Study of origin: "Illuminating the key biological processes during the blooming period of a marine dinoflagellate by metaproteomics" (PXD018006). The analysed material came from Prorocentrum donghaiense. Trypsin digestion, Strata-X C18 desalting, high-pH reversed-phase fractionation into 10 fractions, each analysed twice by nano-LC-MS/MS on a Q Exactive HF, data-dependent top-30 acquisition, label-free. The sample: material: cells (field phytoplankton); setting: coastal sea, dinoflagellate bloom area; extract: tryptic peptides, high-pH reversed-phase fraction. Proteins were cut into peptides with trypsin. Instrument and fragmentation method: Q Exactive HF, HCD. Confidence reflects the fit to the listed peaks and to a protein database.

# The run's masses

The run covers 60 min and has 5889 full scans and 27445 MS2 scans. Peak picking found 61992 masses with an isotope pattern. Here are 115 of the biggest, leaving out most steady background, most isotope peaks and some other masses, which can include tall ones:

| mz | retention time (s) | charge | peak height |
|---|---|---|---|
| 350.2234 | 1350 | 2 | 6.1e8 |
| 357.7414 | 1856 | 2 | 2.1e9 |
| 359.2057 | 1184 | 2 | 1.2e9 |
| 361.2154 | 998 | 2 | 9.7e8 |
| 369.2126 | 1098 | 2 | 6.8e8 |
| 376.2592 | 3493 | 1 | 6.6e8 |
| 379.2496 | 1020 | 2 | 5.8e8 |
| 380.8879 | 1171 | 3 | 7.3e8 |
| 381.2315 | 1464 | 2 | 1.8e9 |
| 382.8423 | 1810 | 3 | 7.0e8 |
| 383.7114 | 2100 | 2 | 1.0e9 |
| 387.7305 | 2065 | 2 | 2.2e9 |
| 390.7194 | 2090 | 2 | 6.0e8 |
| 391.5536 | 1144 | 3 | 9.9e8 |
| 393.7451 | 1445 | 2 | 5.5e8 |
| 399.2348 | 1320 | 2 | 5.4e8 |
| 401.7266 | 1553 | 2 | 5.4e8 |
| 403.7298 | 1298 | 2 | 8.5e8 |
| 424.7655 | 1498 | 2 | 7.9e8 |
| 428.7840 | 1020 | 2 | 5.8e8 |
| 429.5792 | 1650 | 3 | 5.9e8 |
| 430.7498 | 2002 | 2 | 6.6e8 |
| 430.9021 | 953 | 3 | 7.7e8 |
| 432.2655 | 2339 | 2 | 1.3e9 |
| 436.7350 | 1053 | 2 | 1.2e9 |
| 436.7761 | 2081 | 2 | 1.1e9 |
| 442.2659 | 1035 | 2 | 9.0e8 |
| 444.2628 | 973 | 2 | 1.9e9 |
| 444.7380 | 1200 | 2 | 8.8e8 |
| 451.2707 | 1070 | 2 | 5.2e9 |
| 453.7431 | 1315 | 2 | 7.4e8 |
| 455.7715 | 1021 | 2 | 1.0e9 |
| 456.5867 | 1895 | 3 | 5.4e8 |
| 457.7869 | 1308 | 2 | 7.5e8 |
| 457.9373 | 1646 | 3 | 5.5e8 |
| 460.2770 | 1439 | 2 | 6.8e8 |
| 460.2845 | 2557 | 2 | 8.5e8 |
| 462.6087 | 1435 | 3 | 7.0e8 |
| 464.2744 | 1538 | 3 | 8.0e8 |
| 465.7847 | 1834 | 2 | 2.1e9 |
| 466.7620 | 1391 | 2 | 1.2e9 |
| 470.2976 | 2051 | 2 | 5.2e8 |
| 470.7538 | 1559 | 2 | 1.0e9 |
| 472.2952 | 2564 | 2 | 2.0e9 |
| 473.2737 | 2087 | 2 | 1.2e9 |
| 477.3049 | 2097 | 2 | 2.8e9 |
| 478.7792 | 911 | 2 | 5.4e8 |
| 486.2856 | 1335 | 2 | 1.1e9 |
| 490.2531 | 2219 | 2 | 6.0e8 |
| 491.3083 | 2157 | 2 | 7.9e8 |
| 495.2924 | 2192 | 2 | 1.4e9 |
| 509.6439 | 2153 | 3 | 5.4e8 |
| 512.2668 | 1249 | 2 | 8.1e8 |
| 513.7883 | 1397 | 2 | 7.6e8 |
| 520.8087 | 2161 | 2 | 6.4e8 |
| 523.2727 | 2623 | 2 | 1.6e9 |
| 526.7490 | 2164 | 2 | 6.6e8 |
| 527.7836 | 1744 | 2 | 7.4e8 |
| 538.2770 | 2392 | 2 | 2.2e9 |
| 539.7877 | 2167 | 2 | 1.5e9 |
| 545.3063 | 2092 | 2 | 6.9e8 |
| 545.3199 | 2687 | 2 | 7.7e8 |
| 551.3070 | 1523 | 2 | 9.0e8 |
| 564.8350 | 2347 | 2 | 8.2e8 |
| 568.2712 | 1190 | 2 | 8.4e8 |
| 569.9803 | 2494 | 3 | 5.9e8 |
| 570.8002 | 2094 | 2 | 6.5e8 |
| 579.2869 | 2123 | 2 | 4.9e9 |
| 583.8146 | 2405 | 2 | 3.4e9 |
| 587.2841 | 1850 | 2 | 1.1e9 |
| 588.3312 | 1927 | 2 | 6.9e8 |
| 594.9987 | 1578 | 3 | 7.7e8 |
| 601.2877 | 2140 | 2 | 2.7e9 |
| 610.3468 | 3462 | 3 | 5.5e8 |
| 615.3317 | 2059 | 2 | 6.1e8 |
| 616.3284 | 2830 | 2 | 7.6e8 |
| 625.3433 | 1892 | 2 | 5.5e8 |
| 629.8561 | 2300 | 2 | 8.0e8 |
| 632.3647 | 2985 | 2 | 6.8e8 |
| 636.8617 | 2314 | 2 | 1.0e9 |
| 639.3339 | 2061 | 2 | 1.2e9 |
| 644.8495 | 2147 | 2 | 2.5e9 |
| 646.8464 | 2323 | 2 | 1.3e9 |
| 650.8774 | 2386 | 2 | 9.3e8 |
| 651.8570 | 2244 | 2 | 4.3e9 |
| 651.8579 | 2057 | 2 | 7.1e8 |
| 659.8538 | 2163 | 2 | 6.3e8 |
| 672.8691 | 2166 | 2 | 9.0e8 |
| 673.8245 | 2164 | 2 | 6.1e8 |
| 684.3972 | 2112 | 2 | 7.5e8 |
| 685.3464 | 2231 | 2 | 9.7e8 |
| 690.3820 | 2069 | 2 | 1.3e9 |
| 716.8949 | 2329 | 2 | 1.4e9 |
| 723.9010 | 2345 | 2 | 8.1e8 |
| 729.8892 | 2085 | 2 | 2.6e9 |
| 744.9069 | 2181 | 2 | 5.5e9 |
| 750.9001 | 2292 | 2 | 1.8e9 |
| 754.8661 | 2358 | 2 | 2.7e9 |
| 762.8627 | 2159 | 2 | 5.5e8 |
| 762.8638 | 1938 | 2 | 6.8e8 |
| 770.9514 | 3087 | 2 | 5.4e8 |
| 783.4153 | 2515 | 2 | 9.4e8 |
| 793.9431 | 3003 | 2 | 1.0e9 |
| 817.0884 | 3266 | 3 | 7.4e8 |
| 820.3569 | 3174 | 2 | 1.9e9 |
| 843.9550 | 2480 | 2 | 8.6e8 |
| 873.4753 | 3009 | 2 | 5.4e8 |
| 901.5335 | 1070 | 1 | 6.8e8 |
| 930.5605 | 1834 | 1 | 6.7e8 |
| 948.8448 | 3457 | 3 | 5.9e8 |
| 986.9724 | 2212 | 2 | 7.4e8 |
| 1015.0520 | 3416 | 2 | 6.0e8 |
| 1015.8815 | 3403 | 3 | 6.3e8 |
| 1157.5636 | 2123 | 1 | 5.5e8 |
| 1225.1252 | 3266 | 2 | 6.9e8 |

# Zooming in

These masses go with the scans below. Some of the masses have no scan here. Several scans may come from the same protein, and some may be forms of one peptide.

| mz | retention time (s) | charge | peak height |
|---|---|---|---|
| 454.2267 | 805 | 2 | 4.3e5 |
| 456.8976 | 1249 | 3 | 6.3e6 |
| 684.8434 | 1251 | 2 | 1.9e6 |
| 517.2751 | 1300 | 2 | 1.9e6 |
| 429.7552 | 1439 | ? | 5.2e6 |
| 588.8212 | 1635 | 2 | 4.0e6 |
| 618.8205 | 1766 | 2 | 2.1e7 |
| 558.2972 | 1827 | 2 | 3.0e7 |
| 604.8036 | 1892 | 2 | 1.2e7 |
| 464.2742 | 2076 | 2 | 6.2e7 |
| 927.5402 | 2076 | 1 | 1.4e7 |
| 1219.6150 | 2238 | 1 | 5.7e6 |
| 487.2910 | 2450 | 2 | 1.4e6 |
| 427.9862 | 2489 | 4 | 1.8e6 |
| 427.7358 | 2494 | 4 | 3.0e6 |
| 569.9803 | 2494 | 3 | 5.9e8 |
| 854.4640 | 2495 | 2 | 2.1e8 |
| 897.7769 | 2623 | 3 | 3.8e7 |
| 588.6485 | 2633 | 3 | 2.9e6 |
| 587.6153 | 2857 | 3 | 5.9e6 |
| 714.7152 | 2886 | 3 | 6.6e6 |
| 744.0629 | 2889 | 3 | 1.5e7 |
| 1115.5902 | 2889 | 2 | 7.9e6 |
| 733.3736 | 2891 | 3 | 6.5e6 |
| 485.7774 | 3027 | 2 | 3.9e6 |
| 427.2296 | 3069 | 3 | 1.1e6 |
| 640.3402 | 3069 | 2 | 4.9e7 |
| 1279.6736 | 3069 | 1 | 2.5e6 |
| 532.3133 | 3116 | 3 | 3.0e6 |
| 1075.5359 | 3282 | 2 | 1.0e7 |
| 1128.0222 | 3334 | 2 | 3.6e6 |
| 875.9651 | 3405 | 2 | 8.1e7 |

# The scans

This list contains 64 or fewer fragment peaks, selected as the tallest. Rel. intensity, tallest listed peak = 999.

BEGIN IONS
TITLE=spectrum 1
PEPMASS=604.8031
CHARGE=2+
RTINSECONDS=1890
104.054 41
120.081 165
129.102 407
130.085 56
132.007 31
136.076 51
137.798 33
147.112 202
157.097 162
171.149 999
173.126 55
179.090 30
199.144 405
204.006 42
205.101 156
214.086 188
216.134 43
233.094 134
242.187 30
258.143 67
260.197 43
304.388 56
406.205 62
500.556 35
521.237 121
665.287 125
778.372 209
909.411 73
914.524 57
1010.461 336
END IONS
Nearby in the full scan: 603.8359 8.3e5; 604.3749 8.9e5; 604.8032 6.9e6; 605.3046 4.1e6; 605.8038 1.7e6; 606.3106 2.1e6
Peak labels:
y1 +K: 147.112
y5: 665.287
y6 +L: 778.372
y7 +M: 909.411
y8 +T: 1010.461
b2 +VV: 199.144
y1-H2O: 129.102
y1-NH3: 130.085
y2-H2O: 258.143
a2: 171.149
imm M: 104.054
Assignment: VVTMLQ(deam)EMEK
Posterior probability: 0.85
Alternatives: none of these, probability 0.15
From: Uncharacterized protein (PCOR1329_LOCUS17239, A0ABN9R392, Prorocentrum cordatum)

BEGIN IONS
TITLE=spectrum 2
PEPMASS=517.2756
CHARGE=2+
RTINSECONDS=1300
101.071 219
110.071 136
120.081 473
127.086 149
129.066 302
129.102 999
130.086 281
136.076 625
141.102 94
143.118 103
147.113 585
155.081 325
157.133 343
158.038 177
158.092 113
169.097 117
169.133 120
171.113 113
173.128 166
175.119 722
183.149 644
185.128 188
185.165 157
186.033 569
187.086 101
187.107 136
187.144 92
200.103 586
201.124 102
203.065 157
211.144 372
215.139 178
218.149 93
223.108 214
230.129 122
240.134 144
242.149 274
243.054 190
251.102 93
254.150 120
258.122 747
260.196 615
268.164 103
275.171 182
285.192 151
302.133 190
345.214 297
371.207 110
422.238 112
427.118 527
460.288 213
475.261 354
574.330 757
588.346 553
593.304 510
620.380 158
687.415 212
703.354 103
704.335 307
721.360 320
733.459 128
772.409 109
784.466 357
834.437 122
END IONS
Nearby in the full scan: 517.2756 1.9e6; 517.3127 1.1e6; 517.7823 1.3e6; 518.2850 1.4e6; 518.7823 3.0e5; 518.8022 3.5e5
Peak labels:
y1 +K: 147.113
y2 +A: 218.149
y3 +G: 275.171
y4 +F: 422.238
y6 +GN: 593.304
y7 +Q: 721.360
y8 +L: 834.437
b2 +AG: 129.066
b3 +A: 200.103
y1-H2O: 129.102
y1-NH3: 130.086
y2-NH3: 201.124
y7-NH3: 704.335
a2: 101.071
internal GAL: 242.149
imm F: 120.081
Assignment: AGALQGNFGAK
Posterior probability: 0.99
From: Uncharacterized protein (PCOR1329_LOCUS73688, A0ABN9X5P8, Prorocentrum cordatum)

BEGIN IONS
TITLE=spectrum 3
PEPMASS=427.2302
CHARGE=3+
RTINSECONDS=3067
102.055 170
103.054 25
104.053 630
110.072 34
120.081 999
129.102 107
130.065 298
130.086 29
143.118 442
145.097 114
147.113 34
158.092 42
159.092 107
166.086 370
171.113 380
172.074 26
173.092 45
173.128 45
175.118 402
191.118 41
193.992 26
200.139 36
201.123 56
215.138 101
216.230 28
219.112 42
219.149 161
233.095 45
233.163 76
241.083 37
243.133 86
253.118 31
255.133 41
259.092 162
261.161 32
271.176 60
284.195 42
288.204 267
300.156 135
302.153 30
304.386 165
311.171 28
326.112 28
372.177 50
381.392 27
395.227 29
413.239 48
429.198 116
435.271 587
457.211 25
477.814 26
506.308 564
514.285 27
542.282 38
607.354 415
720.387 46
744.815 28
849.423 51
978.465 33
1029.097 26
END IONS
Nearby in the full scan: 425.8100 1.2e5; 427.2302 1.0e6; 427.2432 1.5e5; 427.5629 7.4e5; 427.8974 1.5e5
Peak labels:
y1 +R: 175.118
y2 +I: 288.204
y3 +F: 435.271
y4 +A: 506.308
y5 +T: 607.354
b2 +IG: 171.113
b3 +L: 284.195
b4 +E: 413.239
b5 +E: 542.282
y1-NH3: 158.092
y2-NH3: 271.176
y6-H2O: 720.387
y7-H2O: 849.423
y8-H2O: 978.465
b4-H2O: 395.227
a2: 143.118
a5: 514.285
internal TA-CO: 145.097
internal TA: 173.092
internal AF-CO: 191.118
internal LE-CO: 215.138
internal AF: 219.112
internal MT: 233.095
internal FI-CO: 233.163
internal EE-H2O: 241.083
internal LE: 243.133
internal EE: 259.092
internal FI: 261.161
internal GLE: 300.156
internal LEE: 372.177
internal GLEE: 429.198
imm E: 102.055
imm M: 104.053
imm F: 120.081
Assignment: IGLEEMTAFIR
Posterior probability: 0.99
From: Glycerol-3-phosphate dehydrogenase [NAD(+)] (PCOR1329_LOCUS69153, A0ABN9WT98, Prorocentrum cordatum)

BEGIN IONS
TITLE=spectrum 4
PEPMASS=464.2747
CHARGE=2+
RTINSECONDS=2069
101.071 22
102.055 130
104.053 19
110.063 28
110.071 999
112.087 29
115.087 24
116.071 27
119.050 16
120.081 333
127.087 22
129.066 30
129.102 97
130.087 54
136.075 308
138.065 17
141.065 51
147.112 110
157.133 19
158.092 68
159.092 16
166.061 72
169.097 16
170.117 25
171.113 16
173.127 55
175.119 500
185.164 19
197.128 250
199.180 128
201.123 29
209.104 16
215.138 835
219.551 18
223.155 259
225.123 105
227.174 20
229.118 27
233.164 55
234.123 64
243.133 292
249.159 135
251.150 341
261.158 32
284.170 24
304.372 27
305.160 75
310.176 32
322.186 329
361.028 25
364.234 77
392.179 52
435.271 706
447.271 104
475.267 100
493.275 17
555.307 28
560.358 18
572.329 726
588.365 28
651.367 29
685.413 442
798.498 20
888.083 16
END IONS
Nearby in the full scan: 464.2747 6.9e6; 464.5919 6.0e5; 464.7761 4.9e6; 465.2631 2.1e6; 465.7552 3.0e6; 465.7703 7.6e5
Peak labels:
y1 +R: 175.119
y2 +F: 322.186
y3 +I: 435.271
y4 +H: 572.329
y5 +L: 685.413
y6 +L: 798.498
b2 +EL: 243.133
b4 +LH: 493.275
y1-NH3: 158.092
y2-NH3: 305.160
y4-NH3: 555.307
b2-H2O: 225.123
b4-H2O: 475.267
a1: 102.055
a2: 215.138
internal LL-CO: 199.180
internal LH-CO: 223.155
internal LL: 227.174
internal IF-CO: 233.164
internal LH: 251.150
internal IF: 261.158
internal LLH: 364.234
imm H: 110.071
imm R-NH3: 112.087
imm F: 120.081
Assignment: ELLHIFR
Posterior probability: 0.99
From: RNA-dependent RNA polymerase (PCOR1329_LOCUS14748, A0ABN9R098, Prorocentrum cordatum)

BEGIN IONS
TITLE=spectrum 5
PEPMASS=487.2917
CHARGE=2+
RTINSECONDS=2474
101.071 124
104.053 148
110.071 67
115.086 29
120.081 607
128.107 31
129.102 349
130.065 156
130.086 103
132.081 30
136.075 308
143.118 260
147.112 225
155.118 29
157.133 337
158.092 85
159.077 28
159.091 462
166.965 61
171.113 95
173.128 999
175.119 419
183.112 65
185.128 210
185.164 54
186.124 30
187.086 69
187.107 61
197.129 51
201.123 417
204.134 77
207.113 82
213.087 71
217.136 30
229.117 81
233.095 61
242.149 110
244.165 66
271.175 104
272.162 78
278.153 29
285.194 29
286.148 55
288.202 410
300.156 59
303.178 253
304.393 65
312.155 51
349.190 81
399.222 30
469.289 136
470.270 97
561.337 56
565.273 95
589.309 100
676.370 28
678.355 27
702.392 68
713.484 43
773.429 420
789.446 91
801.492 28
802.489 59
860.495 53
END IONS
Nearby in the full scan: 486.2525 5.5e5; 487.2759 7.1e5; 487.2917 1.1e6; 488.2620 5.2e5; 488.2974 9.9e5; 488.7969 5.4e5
Peak labels:
y1 +K: 147.112
y2 +M: 278.153
y3 +A: 349.190
y5 +IV: 561.337
y6 +D: 676.370
y7 +L: 789.446
y8 +A: 860.495
b2 +LA: 185.128
y1-H2O: 129.102
y1-NH3: 130.086
a2: 157.133
imm M: 104.053
Assignment: LALDIVAMK
Posterior probability: 0.99
From: Phage tail tape measure protein (PCOR1329_LOCUS15787, A0ABN9R484, Prorocentrum cordatum)

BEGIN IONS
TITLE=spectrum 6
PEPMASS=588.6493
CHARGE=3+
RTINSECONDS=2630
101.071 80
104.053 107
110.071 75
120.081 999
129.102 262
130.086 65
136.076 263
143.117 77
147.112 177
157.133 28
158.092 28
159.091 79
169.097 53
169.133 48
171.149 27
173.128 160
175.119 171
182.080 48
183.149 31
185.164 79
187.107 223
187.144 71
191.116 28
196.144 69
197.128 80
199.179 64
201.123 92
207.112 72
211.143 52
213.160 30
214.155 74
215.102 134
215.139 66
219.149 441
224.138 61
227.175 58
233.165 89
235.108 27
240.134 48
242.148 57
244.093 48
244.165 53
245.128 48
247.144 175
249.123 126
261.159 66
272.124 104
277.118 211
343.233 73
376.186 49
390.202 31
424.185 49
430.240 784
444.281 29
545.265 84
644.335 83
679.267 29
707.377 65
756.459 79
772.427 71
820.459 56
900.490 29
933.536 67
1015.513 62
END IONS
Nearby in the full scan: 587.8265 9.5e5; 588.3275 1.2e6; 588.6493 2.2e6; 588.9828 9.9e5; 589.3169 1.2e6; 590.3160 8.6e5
Peak labels:
y1 +R: 175.119
y4 +PSA: 430.240
y5 +D: 545.265
y6 +V: 644.335
y7 +K: 772.427
y8 +Q: 900.490
y9 +D: 1015.513
b2 +VF: 247.144
b3 +E: 376.186
y1-NH3: 158.092
y4-NH3++: 207.112
b12-H2O++: 707.377
a2: 219.149
internal VD-CO: 187.107
internal LL-CO: 199.179
internal VD: 215.102
internal LL: 227.175
internal FL-CO: 233.165
internal DQ: 244.093
internal FE-CO: 249.123
internal FL: 261.159
internal FE: 277.118
internal EFL: 390.202
internal FEF: 424.185
imm Q: 101.071
imm F: 120.081
Assignment: VFEFLLDQKVDPSAR
Posterior probability: 0.99
From: Fe2OG dioxygenase domain-containing protein (PCOR1329_LOCUS80222, A0ABN9XVN9, Prorocentrum cordatum)

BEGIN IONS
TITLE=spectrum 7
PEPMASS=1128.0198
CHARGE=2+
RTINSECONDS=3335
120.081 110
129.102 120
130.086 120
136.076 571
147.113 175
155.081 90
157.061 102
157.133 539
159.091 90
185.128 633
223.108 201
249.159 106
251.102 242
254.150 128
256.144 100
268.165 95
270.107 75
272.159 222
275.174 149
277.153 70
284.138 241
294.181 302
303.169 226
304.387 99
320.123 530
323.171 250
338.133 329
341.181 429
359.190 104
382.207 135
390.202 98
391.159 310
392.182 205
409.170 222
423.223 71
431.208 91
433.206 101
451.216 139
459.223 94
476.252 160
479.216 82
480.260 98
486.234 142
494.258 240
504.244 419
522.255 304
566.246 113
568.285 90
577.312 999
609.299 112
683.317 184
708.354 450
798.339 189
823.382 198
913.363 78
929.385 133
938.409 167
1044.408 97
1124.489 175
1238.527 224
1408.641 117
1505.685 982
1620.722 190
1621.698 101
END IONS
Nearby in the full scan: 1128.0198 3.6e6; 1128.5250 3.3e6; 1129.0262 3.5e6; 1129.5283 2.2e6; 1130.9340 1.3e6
Peak labels:
y1 +K: 147.113
y2 +F: 294.181
y3 +W: 480.260
y4 +P: 577.312
y5 +M: 708.354
y6 +D: 823.382
y7 +D: 938.409
y8 +W: 1124.489
y9 +N: 1238.527
y11 +GL: 1408.641
y12 +P: 1505.685
y13 +D: 1620.722
b2 +AI: 185.128
b3 +S: 272.159
b4 +S: 359.190
b5 +Y: 522.255
y1-H2O: 129.102
y1-NH3: 130.086
y2-NH3: 277.153
b3-H2O: 254.150
b4-H2O: 341.181
b5-H2O: 504.244
a2: 157.133
a5: 494.258
internal PG: 155.081
internal SY-CO: 223.108
internal SY: 251.102
internal PW-CO: 256.144
internal PGL: 268.165
internal DPG: 270.107
internal PW: 284.138
internal SSY-H2O: 320.123
internal SSY: 338.133
internal PGLN: 382.207
internal YID: 392.182
internal PWF: 431.208
internal ISSY: 451.216
internal SYID: 479.216
internal PGLNW: 568.285
internal PGLNWD: 683.317
imm F: 120.081
imm Y: 136.076
imm W: 159.091
Assignment: AISSYIDPGLNWDDMPWFK
Posterior probability: 0.90
From: a variant or close relative of Uncharacterized protein (PCOR1329_LOCUS34230, A0ABN9T029, Prorocentrum cordatum)

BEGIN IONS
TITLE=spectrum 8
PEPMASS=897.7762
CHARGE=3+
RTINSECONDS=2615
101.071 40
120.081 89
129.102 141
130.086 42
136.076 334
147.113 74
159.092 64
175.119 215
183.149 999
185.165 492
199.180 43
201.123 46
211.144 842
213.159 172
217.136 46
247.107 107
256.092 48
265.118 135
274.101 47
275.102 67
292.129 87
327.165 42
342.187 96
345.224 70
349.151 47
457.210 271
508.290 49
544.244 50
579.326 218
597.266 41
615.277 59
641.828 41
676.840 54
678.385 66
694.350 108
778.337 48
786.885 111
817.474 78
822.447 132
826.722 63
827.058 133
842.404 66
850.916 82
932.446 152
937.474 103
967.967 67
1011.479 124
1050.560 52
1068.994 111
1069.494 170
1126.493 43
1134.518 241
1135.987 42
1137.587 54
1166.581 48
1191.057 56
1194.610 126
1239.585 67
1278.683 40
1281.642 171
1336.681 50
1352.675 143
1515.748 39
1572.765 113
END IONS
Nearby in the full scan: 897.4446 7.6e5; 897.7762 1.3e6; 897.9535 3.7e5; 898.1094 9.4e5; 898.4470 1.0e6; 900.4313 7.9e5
Peak labels:
y1 +R: 175.119
y3 +AV: 345.224
y4 +Y: 508.290
y5 +A: 579.326
y6 +D: 694.350
y7 +K: 822.447
y8 +D: 937.474
y9 +L: 1050.560
y10 +S: 1137.587
y11 +G: 1194.610
y12 +S: 1281.642
y13 +A: 1352.675
y13++: 676.840
y14 +Y: 1515.748
y15 +G: 1572.765
y15++: 786.885
y16++ +Q: 850.916
y17++ +Y: 932.446
y18++ +A: 967.967
y19++ +S: 1011.479
y20++ +D: 1068.994
y21++ +M: 1134.518
y22++ +L: 1191.057
y23++ +P: 1239.585
y23+++: 826.722
b2 +LV: 213.159
y16-NH3++: 842.404
a2: 185.165
internal PL-CO: 183.149
internal SL: 201.123
internal PL: 211.144
internal DSA-H2O: 256.092
internal DSA: 274.101
internal YQ: 292.129
internal PLM: 342.187
internal YQG: 349.151
internal PLMD: 457.210
internal PLMDS: 544.244
internal PLMDSA: 615.277
imm Q: 101.071
imm Y: 136.076
y23+++ iso1: 827.058
y20++ iso1: 1069.494
Assignment: LVPLMDSAYQGYASGSLDKDAYAVR at M+1
Posterior probability: 0.99
From: Aspartate aminotransferase (PCOR1329_LOCUS60159, A0ABN9VPZ8, Prorocentrum cordatum)

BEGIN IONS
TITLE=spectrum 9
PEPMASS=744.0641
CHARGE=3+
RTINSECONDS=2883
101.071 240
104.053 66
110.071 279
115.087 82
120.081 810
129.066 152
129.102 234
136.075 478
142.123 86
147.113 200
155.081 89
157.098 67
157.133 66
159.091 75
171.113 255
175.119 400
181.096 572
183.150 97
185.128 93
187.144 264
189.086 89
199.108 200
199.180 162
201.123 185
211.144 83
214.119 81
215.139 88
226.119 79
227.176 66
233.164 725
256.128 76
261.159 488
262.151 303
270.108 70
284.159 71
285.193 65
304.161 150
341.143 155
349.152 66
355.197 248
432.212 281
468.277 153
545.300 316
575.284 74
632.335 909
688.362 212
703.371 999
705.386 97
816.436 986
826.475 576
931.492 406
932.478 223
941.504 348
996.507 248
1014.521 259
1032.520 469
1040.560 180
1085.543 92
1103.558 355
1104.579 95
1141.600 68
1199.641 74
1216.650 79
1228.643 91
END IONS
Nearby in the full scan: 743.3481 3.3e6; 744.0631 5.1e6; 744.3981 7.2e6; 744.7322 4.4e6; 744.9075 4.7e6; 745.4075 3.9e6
Peak labels:
y1 +R: 175.119
y2 +E: 304.161
y3 +Q: 432.212
y4 +L: 545.300
y5 +S: 632.335
y6 +A: 703.371
y8 +DL: 931.492
y9 +T: 1032.520
y10 +A: 1103.558
y11 +L: 1216.650
b2 +IP: 211.144
b5 +SAV: 468.277
b7 +GY: 688.362
b8 +Q: 816.436
b10 +PT: 1014.521
y10-H2O: 1085.543
y11-NH3: 1199.641
b10-H2O: 996.507
a2: 183.150
internal VG-CO: 129.102
internal VG: 157.098
internal LA-CO: 157.133
internal AV: 171.113
internal PT-H2O: 181.096
internal LA: 185.128
internal TL-CO: 187.144
internal PT: 199.108
internal SL: 201.123
internal TL: 215.139
internal QP: 226.119
internal PSA: 256.128
internal GYQ: 349.152
internal PSAV: 355.197
internal PSAVGY: 575.284
imm Q: 101.071
imm Y: 136.075
Assignment: IPSAVGYQPTLATDLASLQER
Posterior probability: 0.99
From: ATP synthase subunit beta (PCOR1329_LOCUS64406, A0ABN9W8K3, Prorocentrum cordatum)

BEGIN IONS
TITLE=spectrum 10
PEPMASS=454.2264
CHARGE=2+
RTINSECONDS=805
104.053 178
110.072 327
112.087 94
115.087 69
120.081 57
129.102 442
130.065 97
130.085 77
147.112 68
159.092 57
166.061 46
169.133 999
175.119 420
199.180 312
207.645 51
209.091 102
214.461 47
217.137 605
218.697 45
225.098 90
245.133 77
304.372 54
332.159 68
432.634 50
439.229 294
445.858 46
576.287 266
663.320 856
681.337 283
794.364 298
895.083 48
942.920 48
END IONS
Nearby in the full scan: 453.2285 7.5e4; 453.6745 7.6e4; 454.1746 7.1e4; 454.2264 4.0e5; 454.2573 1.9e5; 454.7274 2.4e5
Peak labels:
y1 +R: 175.119
y3 +TY: 439.229
y4 +H: 576.287
y5 +S: 663.320
y6 +M: 794.364
b2 +LM: 245.133
b3 +S: 332.159
a2: 217.137
internal SH: 225.098
imm M: 104.053
imm H: 110.072
imm R-NH3: 112.087
Assignment: LMSHTYR
Posterior probability: 0.98
From: DNA/RNA-binding protein Kin17 WH-like domain-containing protein (PCOR1329_LOCUS35030, A0ABN9T2Z7, Prorocentrum cordatum)

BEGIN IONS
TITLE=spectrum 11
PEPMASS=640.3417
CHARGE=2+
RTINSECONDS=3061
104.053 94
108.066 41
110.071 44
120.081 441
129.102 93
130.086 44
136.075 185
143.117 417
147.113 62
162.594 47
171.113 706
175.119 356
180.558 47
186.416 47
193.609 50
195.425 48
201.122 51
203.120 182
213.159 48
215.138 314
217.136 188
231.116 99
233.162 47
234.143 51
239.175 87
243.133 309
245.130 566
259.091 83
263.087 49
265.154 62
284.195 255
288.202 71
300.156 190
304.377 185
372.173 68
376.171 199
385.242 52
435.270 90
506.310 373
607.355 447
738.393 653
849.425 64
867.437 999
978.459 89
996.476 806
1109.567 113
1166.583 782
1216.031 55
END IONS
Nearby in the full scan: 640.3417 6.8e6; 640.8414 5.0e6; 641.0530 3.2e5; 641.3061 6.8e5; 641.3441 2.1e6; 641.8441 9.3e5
The same neutral mass as scan 3, at another charge and at about the same time. Recurring here: scan 3's b2, b3, y1, y2, y3, y4 and y5.
Peak labels:
y1 +R: 175.119
y2 +I: 288.202
y3 +F: 435.270
y4 +A: 506.310
y5 +T: 607.355
y6 +M: 738.393
y7 +E: 867.437
y8 +E: 996.476
y9 +L: 1109.567
y10 +G: 1166.583
b2 +IG: 171.113
b3 +L: 284.195
y7-H2O: 849.425
y8-H2O: 978.459
a2: 143.117
internal LE-CO: 215.138
internal LE: 243.133
internal EE: 259.091
internal GLE: 300.156
internal LEE: 372.173
imm M: 104.053
imm F: 120.081
Assignment: IGLEEMTAFIR
Posterior probability: 0.99
From: Glycerol-3-phosphate dehydrogenase [NAD(+)] (PCOR1329_LOCUS69153, A0ABN9WT98, Prorocentrum cordatum)

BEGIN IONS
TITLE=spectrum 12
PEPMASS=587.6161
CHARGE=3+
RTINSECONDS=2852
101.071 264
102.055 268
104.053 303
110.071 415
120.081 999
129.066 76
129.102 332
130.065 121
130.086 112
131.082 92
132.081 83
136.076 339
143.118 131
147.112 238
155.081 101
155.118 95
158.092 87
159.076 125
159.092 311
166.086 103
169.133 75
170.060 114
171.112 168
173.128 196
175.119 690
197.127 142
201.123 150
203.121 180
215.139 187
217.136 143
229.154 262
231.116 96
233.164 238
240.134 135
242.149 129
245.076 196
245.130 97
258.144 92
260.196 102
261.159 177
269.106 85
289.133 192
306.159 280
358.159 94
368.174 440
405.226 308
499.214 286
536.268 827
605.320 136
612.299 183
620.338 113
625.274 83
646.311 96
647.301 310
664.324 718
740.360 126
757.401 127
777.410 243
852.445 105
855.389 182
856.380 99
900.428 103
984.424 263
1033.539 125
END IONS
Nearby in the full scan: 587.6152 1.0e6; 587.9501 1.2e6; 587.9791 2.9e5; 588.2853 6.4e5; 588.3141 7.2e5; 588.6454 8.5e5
Peak labels:
y1 +R: 175.119
y2 +M: 306.159
y3 +V: 405.226
y4 +M: 536.268
y5 +Q: 664.324
y6 +L: 777.410
b2 +MV: 231.116
b3 +H: 368.174
b4 +M: 499.214
b5 +L: 612.299
b6 +Q: 740.360
b7 +D: 855.389
b8 +E: 984.424
y1-NH3: 158.092
y2-NH3: 289.133
y5-NH3: 647.301
internal ML-CO: 217.136
internal LQ: 242.149
internal DE: 245.076
internal ML: 245.130
internal HM: 269.106
internal DEL: 358.159
imm Q: 101.071
imm E: 102.055
imm M: 104.053
imm H: 110.071
Assignment: MVHMLQDELQMVMR
Posterior probability: 0.99
From: Uncharacterized protein (PCOR1329_LOCUS34230, A0ABN9T029, Prorocentrum cordatum)

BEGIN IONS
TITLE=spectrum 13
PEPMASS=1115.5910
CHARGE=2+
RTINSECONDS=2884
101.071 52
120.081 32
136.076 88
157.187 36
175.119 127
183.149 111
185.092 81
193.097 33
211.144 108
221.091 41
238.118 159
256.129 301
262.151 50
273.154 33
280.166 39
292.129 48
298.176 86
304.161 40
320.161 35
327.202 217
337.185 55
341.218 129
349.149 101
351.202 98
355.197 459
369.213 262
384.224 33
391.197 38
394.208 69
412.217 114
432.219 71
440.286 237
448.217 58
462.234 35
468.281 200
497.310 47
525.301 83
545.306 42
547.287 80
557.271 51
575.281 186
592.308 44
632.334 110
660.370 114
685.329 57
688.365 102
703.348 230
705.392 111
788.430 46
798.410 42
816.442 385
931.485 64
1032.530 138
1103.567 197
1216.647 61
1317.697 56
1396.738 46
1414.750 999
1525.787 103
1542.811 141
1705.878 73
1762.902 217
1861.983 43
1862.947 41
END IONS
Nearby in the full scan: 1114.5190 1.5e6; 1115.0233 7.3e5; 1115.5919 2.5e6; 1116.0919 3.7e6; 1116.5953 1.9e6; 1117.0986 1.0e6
The same neutral mass as scan 9, at another charge and at about the same time. Shared peaks include scan 9's y2, y3, y4, y5, y8, y9, y10 and y11.
Peak labels:
y1 +R: 175.119
y2 +E: 304.161
y3 +Q: 432.219
y4 +L: 545.306
y5 +S: 632.334
y8 +DLA: 931.485
y9 +T: 1032.530
y10 +A: 1103.567
y11 +L: 1216.647
y12 +T: 1317.697
y14 +QP: 1542.811
y15 +Y: 1705.878
y16 +G: 1762.902
b2 +IP: 211.144
b3 +S: 298.176
b4 +A: 369.213
b5 +V: 468.281
b6 +G: 525.301
b7 +Y: 688.365
y14-NH3: 1525.787
b3-H2O: 280.166
b4-H2O: 351.202
b8-H2O: 798.410
a2: 183.149
a4: 341.218
a5: 440.286
a6: 497.310
a7: 660.370
internal PS: 185.092
internal GY-CO: 193.097
internal GY: 221.091
internal PSA-H2O: 238.118
internal PSA: 256.129
internal YQ: 292.129
internal VGY: 320.161
internal GYQ: 349.149
internal PSAV: 355.197
internal AVGY: 391.197
internal PSAVG: 412.217
internal VGYQ: 448.217
internal PSAVGY: 575.281
imm Q: 101.071
imm Y: 136.076
Assignment: IPSAVGYQPTLATDLASLQER
Posterior probability: 0.99
From: ATP synthase subunit beta (PCOR1329_LOCUS64406, A0ABN9W8K3, Prorocentrum cordatum)

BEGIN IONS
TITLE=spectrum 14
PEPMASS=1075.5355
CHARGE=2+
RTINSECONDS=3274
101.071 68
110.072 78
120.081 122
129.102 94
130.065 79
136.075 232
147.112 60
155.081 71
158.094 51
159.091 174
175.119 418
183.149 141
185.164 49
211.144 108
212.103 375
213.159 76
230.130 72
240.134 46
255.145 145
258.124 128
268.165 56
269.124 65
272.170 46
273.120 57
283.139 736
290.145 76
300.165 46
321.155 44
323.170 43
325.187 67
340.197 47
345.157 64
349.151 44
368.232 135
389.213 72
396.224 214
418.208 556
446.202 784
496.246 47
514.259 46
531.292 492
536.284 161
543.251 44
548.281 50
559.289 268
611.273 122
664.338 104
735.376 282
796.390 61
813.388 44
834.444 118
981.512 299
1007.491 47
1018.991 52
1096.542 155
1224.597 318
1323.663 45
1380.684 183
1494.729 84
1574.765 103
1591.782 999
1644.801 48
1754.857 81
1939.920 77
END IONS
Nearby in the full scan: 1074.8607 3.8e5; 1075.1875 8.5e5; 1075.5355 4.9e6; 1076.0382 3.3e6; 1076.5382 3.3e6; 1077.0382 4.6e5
Peak labels:
y1 +R: 175.119
y2 +D: 290.145
y3 +V: 389.213
y4 +F: 536.284
y5 +Q: 664.338
y6 +A: 735.376
y7 +V: 834.444
y8 +F: 981.512
y9 +D: 1096.542
y10 +Q: 1224.597
y11 +V: 1323.663
y12 +G: 1380.684
y13 +N: 1494.729
y14 +P: 1591.782
y14++: 796.390
y15 +Y: 1754.857
y18 +GGA: 1939.920
y19++ +P: 1018.991
b2 +IP: 211.144
b3 +G: 268.165
b4 +G: 325.187
b5 +A: 396.224
b6 +Y: 559.289
y1-NH3: 158.094
y2-NH3: 273.120
y14-NH3: 1574.765
a2: 183.149
a6: 531.292
internal PG: 155.081
internal PN: 212.103
internal PNG: 269.124
internal PGGA: 283.139
internal GGAY: 349.151
internal AYPN: 446.202
internal PNGVQ: 496.246
internal PGGAYP: 543.251
internal PNGVQD: 611.273
imm Q: 101.071
imm F: 120.081
imm Y: 136.075
Assignment: IPGGAYPNGVQDFVAQFVDR
Posterior probability: 0.99
From: C3H1-type domain-containing protein (PCOR1329_LOCUS7388, A0ABN9Q3C9, Prorocentrum cordatum)

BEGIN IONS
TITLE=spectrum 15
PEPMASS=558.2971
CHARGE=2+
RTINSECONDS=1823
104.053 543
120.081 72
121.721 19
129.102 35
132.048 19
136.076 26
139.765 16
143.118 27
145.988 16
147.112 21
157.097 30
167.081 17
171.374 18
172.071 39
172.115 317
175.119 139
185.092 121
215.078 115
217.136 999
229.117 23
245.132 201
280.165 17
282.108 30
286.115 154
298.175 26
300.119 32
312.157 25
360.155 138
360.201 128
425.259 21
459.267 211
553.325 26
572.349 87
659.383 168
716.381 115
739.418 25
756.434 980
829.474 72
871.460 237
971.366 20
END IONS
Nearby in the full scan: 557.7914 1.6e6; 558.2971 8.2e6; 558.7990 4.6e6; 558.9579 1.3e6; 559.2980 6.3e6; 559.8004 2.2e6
Peak labels:
y1 +R: 175.119
y3 +GQ: 360.201
y4 +V: 459.267
y5 +I: 572.349
y6 +S: 659.383
y7 +P: 756.434
y8 +D: 871.460
b2 +ML: 245.132
b3 +D: 360.155
y7-NH3: 739.418
a2: 217.136
internal VG-CO: 129.102
internal VG: 157.097
internal PS-H2O: 167.081
internal PS: 185.092
internal LD: 229.117
internal PSI-H2O: 280.165
internal DPS-H2O: 282.108
internal PSI: 298.175
internal DPS: 300.119
imm M: 104.053
Assignment: MLDPSIVGQR
Posterior probability: 0.99
From: ATP synthase subunit beta (PCOR1329_LOCUS64406, A0ABN9W8K3, Prorocentrum cordatum)

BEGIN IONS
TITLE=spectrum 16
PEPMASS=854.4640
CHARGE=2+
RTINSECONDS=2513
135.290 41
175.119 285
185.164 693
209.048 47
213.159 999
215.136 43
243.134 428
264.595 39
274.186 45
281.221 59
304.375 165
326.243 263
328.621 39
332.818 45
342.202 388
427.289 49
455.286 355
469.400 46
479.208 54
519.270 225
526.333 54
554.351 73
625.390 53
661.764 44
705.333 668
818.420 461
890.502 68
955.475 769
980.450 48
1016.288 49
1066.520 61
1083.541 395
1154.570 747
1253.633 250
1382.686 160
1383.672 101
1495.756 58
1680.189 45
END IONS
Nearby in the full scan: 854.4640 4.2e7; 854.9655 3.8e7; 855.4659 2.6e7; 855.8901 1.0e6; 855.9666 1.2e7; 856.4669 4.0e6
Peak labels:
y1 +R: 175.119
y2 +V: 274.186
y4 +NM: 519.270
y6 +GE: 705.333
y7 +L: 818.420
y8 +H: 955.475
y9 +Q: 1083.541
y10 +A: 1154.570
y11 +V: 1253.633
y12 +E: 1382.686
y13 +L: 1495.756
b2 +LV: 213.159
b3 +L: 326.243
b4 +E: 455.286
b5 +V: 554.351
b6 +A: 625.390
b8 +QH: 890.502
a2: 185.164
a4: 427.289
internal LE-CO: 215.136
internal LE: 243.134
internal VLE: 342.202
Assignment: LVLEVAQHLGENMVR
Posterior probability: 0.99
From: ATP synthase subunit beta (PCOR1329_LOCUS64406, A0ABN9W8K3, Prorocentrum cordatum)

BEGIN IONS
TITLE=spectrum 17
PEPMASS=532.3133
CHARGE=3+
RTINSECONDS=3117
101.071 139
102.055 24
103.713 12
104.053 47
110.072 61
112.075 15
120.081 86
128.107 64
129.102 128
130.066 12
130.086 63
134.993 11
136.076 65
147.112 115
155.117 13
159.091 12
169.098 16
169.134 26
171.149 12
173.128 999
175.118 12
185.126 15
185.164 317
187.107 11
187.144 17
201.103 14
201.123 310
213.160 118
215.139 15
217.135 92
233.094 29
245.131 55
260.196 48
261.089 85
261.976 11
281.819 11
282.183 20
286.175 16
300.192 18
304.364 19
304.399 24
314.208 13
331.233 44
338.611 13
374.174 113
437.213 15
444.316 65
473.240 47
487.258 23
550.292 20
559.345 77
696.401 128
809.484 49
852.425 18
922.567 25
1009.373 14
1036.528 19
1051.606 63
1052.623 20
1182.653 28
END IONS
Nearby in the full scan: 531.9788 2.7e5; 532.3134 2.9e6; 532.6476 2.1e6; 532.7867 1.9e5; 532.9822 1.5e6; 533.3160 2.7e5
Peak labels:
y1 +K: 147.112
y2 +L: 260.196
y3 +A: 331.233
y4 +I: 444.316
y5 +N(deam): 559.345
y6 +H: 696.401
y7 +I: 809.484
y8 +L: 922.567
y9 +E: 1051.606
y10 +M: 1182.653
b2 +TV: 201.123
b3 +V: 300.192
y1-H2O: 129.102
y1-NH3: 130.086
y3-NH3: 314.208
b3-H2O: 282.183
a2: 173.128
internal IA: 185.126
internal VI-CO: 185.164
internal VI: 213.160
internal IM-CO: 217.135
internal ME-CO: 233.094
internal IM: 245.131
internal ME: 261.089
internal IME: 374.174
internal HN(deam)IA: 437.213
internal VIME: 473.240
internal IMEL: 487.258
imm E: 102.055
imm M: 104.053
imm H: 110.072
Assignment: TVVIMELIHN(deam)IALK
Posterior probability: 0.99
From: ATP synthase subunit beta (PCOR1329_LOCUS64406, A0ABN9W8K3, Prorocentrum cordatum)

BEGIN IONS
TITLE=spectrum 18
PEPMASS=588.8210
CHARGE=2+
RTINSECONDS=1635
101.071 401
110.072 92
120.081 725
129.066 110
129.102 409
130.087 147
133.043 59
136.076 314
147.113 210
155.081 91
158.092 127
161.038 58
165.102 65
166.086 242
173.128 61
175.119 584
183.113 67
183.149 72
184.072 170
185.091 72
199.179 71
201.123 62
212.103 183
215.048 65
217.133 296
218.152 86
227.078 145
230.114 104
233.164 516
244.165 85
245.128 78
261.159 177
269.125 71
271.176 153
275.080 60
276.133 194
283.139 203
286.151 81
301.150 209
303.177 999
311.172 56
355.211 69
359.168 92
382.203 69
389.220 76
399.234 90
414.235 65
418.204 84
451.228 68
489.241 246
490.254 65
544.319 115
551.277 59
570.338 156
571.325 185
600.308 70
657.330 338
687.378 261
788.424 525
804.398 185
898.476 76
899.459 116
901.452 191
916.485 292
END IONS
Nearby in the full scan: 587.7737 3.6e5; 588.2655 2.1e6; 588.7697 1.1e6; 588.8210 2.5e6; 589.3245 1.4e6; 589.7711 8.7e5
Peak labels:
y1 +R: 175.119
y2 +Q: 303.177
y3 +D: 418.204
y4 +A: 489.241
y6 +VV: 687.378
y7 +T: 788.424
y8 +Q: 916.485
b2 +IF: 261.159
b3 +Q: 389.220
y1-NH3: 158.092
y2-NH3: 286.151
y8-H2O: 898.476
y8-NH3: 899.459
b5-H2O: 571.325
a2: 233.164
internal TV-CO: 173.128
internal TV-H2O: 183.113
internal TV: 201.123
internal QT-H2O: 212.103
internal QT: 230.114
internal FQ: 276.133
imm Q: 101.071
imm F: 120.081
Assignment: IFQTVVADQR
Posterior probability: 0.99
From: Uncharacterized protein (PCOR1329_LOCUS2602, A0ABN9PK03, Prorocentrum cordatum)

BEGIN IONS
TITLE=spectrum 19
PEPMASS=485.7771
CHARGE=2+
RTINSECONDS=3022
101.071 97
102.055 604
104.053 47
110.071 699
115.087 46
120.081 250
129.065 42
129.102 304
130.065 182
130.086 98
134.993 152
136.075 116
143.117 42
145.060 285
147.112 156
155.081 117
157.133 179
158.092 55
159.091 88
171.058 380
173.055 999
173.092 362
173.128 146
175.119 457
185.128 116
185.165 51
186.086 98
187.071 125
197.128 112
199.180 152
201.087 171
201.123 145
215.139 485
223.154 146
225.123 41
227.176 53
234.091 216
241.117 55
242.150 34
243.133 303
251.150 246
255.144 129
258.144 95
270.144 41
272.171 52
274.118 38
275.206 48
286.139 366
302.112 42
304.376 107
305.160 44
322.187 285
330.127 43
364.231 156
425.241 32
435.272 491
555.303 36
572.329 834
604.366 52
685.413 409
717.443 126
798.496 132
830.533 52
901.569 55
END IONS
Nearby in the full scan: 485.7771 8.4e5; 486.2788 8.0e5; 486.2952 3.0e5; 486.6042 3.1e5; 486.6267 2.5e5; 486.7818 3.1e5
Against scan 4, this peptide measures about 43.00 Da heavier. Recurring here: scan 4's y1, y2, y3, y4, y5 and y6. Shifted by that mass: scan 4's b2 to 286.139.
Peak labels:
y1 +R: 175.119
y2 +F: 322.187
y3 +I: 435.272
y4 +H: 572.329
y5 +L: 685.413
y6 +L: 798.496
b1 +(carb)-E: 173.055
b2 +L: 286.139
y1-NH3: 158.092
y2-NH3: 305.160
y4-NH3: 555.303
a1: 145.060
a2: 258.144
internal LL-CO: 199.180
internal LH-CO: 223.154
internal LL: 227.176
internal LH: 251.150
internal LLH: 364.231
imm E: 102.055
imm H: 110.071
imm F: 120.081
Assignment: (carb)-ELLHIFR
Posterior probability: 0.90
From: RNA-dependent RNA polymerase (PCOR1329_LOCUS14748, A0ABN9R098, Prorocentrum cordatum)

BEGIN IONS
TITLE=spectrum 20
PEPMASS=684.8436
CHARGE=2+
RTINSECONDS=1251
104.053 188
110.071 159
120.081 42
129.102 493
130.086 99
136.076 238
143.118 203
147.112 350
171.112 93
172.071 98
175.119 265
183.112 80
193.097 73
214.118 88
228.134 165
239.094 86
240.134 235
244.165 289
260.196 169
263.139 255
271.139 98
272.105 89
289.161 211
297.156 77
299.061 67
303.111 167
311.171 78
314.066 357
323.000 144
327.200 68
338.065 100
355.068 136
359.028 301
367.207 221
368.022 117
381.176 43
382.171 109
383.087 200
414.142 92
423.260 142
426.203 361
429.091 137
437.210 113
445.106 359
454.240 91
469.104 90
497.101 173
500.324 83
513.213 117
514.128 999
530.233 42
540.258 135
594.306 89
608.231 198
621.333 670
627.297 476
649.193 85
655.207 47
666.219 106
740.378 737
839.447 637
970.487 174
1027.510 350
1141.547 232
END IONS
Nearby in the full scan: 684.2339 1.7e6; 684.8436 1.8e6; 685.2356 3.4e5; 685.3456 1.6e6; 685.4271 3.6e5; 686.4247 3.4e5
Peak labels:
y1 +R: 175.119
y3 +GG: 289.161
y5 +NH: 540.258
y6 +S: 627.297
y7 +L: 740.378
y8 +V: 839.447
y9 +M: 970.487
y10 +G: 1027.510
y11 +N: 1141.547
b3 +AGV: 228.134
b6 +NGM: 530.233
b5-NH3: 382.171
b6-NH3: 513.213
internal GVN: 271.139
internal NGM: 303.111
imm M: 104.053
imm H: 110.071
Assignment: AGVNGMVLSNHGGR
Posterior probability: 0.99
From: Uncharacterized protein (PCOR1329_LOCUS34230, A0ABN9T029, Prorocentrum cordatum)

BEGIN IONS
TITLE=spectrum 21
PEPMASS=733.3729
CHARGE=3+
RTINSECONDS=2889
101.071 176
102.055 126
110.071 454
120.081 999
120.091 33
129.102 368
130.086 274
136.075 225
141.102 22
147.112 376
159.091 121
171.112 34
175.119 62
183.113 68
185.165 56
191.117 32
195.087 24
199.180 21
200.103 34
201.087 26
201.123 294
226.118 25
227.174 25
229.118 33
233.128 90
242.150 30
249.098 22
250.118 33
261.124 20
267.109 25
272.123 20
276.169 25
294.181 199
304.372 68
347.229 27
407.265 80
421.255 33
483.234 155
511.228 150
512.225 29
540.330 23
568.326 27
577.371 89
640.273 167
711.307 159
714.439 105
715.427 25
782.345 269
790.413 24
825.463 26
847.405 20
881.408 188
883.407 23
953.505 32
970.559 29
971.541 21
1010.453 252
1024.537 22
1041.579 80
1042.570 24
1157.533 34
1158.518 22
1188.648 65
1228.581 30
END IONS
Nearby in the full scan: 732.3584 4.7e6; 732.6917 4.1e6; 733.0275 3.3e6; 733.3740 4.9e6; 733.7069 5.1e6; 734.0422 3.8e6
Peak labels:
y1 +K: 147.112
y2 +F: 294.181
y3 +L: 407.265
y5 +GL: 577.371
y6 +H: 714.439
y9 +AQQ: 1041.579
y10 +F: 1188.648
b4: 511.228
b5 +E: 640.273
b6 +A: 711.307
b7 +A: 782.345
b8 +V: 881.408
b9 +E: 1010.453
b10 +F: 1157.533
y1-H2O: 129.102
y1-NH3: 130.086
y2-H2O: 276.169
y7-NH3: 825.463
y8-NH3: 953.505
a2: 183.113
a4: 483.234
internal AV: 171.112
internal HG: 195.087
internal LL-CO: 199.180
internal AQ: 200.103
internal EA: 201.087
internal VE-CO: 201.123
internal LL: 227.174
internal VE: 229.118
internal AAV: 242.150
internal HE-H2O: 249.098
internal HE: 267.109
internal EAA: 272.123
internal HGLL: 421.255
imm Q: 101.071
imm E: 102.055
imm H: 110.071
imm F: 120.081
imm Y: 136.075
Assignment: (pyro)-QVYHEAAVEFAQQHGLLFK
Posterior probability: 0.99
From: Uncharacterized protein (PCOR1329_LOCUS603, A0ABN9PCI0, Prorocentrum cordatum)

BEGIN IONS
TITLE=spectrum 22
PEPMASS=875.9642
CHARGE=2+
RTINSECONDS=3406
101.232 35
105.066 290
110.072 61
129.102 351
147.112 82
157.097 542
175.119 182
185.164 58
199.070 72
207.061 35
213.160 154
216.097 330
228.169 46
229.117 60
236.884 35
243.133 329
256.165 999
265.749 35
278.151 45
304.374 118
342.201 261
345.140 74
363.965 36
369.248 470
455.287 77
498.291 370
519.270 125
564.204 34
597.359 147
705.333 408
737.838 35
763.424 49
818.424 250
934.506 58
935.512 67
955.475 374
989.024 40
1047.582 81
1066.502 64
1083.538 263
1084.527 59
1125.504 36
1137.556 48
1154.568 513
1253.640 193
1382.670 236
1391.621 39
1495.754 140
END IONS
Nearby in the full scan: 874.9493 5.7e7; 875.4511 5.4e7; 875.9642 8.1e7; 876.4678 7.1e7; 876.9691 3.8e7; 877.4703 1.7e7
Compared with scan 16, this peptide measures about 43.00 Da heavier. The peaks in common include scan 16's y6, y7, y8, y9, y10, y11, y12 and y13. Shifted by that mass: that scan's b2 to 256.165, b3 to 369.248, b4 to 498.291, b5 to 597.359.
Peak labels:
y1 +R: 175.119
y4 +NMV: 519.270
y6 +GE: 705.333
y7 +L: 818.424
y8 +H: 955.475
y9 +Q: 1083.538
y10 +A: 1154.568
y11 +V: 1253.640
y12 +E: 1382.670
y13 +L: 1495.754
b1 +(carb)-L: 157.097
b2 +V: 256.165
b3 +L: 369.248
b4 +E: 498.291
b5 +V: 597.359
y9-NH3: 1066.502
a1: 129.102
a2: 228.169
internal VL-CO: 185.164
internal VL: 213.160
internal EV: 229.117
internal LE: 243.133
internal VLE: 342.201
imm H: 110.072
Assignment: (carb)-LVLEVAQHLGENMVR
Posterior probability: 0.90
From: ATP synthase subunit beta (PCOR1329_LOCUS64406, A0ABN9W8K3, Prorocentrum cordatum)

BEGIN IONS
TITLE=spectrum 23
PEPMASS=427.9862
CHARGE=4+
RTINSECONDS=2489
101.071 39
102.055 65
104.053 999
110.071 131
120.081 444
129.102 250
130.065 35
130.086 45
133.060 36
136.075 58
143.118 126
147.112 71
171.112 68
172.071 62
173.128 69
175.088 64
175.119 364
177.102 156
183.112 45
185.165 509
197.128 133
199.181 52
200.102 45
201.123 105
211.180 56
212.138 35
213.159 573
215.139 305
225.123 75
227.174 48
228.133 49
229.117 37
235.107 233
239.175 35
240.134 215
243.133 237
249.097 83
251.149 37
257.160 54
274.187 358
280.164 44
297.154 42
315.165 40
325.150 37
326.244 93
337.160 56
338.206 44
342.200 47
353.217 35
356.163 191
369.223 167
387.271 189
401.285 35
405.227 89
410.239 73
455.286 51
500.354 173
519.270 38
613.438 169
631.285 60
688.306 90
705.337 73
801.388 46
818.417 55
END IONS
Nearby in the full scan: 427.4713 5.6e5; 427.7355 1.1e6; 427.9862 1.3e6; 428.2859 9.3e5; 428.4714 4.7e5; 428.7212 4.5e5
Peak labels:
y1 +R: 175.119
y2 +V: 274.187
y3 +M: 405.227
y4 +N: 519.270
y6 +GE: 705.337
y7 +L: 818.417
b2 +LV: 213.159
b3 +L: 326.244
b4 +E: 455.286
y2-NH3: 257.160
y5-NH3: 631.285
y6-NH3: 688.306
y7-NH3: 801.388
a2: 185.165
internal VA-CO: 143.118
internal VA: 171.112
internal AQ: 200.102
internal EV-CO: 201.123
internal LE-CO: 215.139
internal LE-H2O: 225.123
internal EV: 229.117
internal LE: 243.133
internal HL: 251.149
internal AQH: 337.160
internal VLE: 342.200
imm Q: 101.071
imm E: 102.055
imm M: 104.053
imm H: 110.071
Assignment: LVLEVAQHLGENMVR at M+1
Posterior probability: 0.99
From: ATP synthase subunit beta (PCOR1329_LOCUS64406, A0ABN9W8K3, Prorocentrum cordatum)

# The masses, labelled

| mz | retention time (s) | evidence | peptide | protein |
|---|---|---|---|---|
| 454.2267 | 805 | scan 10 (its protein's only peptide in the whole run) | LMSHTYR | DNA/RNA-binding protein Kin17 WH-like domain-containing protein (A0ABN9T2Z7) (rests on one peptide) |
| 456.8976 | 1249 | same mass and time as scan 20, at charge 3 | AGVNGMVLSNHGGR | Uncharacterized protein (A0ABN9T029) |
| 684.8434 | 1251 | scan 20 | AGVNGMVLSNHGGR | Uncharacterized protein (A0ABN9T029) |
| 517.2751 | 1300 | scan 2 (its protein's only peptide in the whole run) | AGALQGNFGAK | Uncharacterized protein (A0ABN9X5P8) (rests on one peptide) |
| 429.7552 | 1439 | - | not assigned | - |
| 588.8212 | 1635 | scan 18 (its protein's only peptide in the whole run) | IFQTVVADQR | Uncharacterized protein (A0ABN9PK03) (rests on one peptide) |
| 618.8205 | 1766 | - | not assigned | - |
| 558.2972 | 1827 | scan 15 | MLDPSIVGQR | ATP synthase subunit beta (A0ABN9W8K3) |
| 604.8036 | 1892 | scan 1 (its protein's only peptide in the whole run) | VVTMLQ(deam)EMEK | Uncharacterized protein (A0ABN9R392) (rests on one peptide) |
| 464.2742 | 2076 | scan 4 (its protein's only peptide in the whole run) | ELLHIFR | RNA-dependent RNA polymerase (A0ABN9R098) (rests on one peptide) |
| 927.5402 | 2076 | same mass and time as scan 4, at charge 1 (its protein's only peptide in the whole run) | ELLHIFR | RNA-dependent RNA polymerase (A0ABN9R098) (rests on one peptide) |
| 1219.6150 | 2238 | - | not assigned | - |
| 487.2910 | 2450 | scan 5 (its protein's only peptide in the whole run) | LALDIVAMK | Phage tail tape measure protein (A0ABN9R484) (rests on one peptide) |
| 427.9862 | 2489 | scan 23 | LVLEVAQHLGENMVR at M+1 | ATP synthase subunit beta (A0ABN9W8K3) |
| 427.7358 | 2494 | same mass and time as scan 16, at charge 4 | LVLEVAQHLGENMVR | ATP synthase subunit beta (A0ABN9W8K3) |
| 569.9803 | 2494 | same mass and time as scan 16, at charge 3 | LVLEVAQHLGENMVR | ATP synthase subunit beta (A0ABN9W8K3) |
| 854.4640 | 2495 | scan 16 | LVLEVAQHLGENMVR | ATP synthase subunit beta (A0ABN9W8K3) |
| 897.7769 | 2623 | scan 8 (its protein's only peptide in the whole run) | LVPLMDSAYQGYASGSLDKDAYAVR at M+1 | Aspartate aminotransferase (A0ABN9VPZ8) (rests on one peptide) |
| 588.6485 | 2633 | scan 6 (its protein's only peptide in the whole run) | VFEFLLDQKVDPSAR | Fe2OG dioxygenase domain-containing protein (A0ABN9XVN9) (rests on one peptide) |
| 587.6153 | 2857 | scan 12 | MVHMLQDELQMVMR | Uncharacterized protein (A0ABN9T029) |
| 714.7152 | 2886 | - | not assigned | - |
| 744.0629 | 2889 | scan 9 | IPSAVGYQPTLATDLASLQER | ATP synthase subunit beta (A0ABN9W8K3) |
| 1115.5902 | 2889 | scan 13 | IPSAVGYQPTLATDLASLQER | ATP synthase subunit beta (A0ABN9W8K3) |
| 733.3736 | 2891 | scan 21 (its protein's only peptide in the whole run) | (pyro)-QVYHEAAVEFAQQHGLLFK | Uncharacterized protein (A0ABN9PCI0) (rests on one peptide) |
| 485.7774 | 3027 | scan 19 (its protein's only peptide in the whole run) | (carb)-ELLHIFR | RNA-dependent RNA polymerase (A0ABN9R098) (rests on one peptide) |
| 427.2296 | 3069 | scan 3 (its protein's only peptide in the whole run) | IGLEEMTAFIR | Glycerol-3-phosphate dehydrogenase [NAD(+)] (A0ABN9WT98) (rests on one peptide) |
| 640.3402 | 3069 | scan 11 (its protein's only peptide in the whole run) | IGLEEMTAFIR | Glycerol-3-phosphate dehydrogenase [NAD(+)] (A0ABN9WT98) (rests on one peptide) |
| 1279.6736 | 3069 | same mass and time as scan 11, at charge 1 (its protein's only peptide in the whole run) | IGLEEMTAFIR | Glycerol-3-phosphate dehydrogenase [NAD(+)] (A0ABN9WT98) (rests on one peptide) |
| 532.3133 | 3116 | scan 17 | TVVIMELIHN(deam)IALK | ATP synthase subunit beta (A0ABN9W8K3) |
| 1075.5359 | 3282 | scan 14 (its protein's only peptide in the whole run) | IPGGAYPNGVQDFVAQFVDR | C3H1-type domain-containing protein (A0ABN9Q3C9) (rests on one peptide) |
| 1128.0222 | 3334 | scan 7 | AISSYIDPGLNWDDMPWFK | a variant or close relative of Uncharacterized protein (A0ABN9T029) |
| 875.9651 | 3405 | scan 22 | (carb)-LVLEVAQHLGENMVR | ATP synthase subunit beta (A0ABN9W8K3) |

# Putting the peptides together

- Scans 7, 12 and 20: 3 peptides of Uncharacterized protein (PCOR1329_LOCUS34230, A0ABN9T029, Prorocentrum cordatum) or of its close relatives.
- Scans 9, 13, 15, 16, 17, 22 and 23: 4 peptides of ATP synthase subunit beta (PCOR1329_LOCUS64406, A0ABN9W8K3, Prorocentrum cordatum). These scans cover residues 113-127, 231-244, 344-364 and 426-435 of its 548 residues.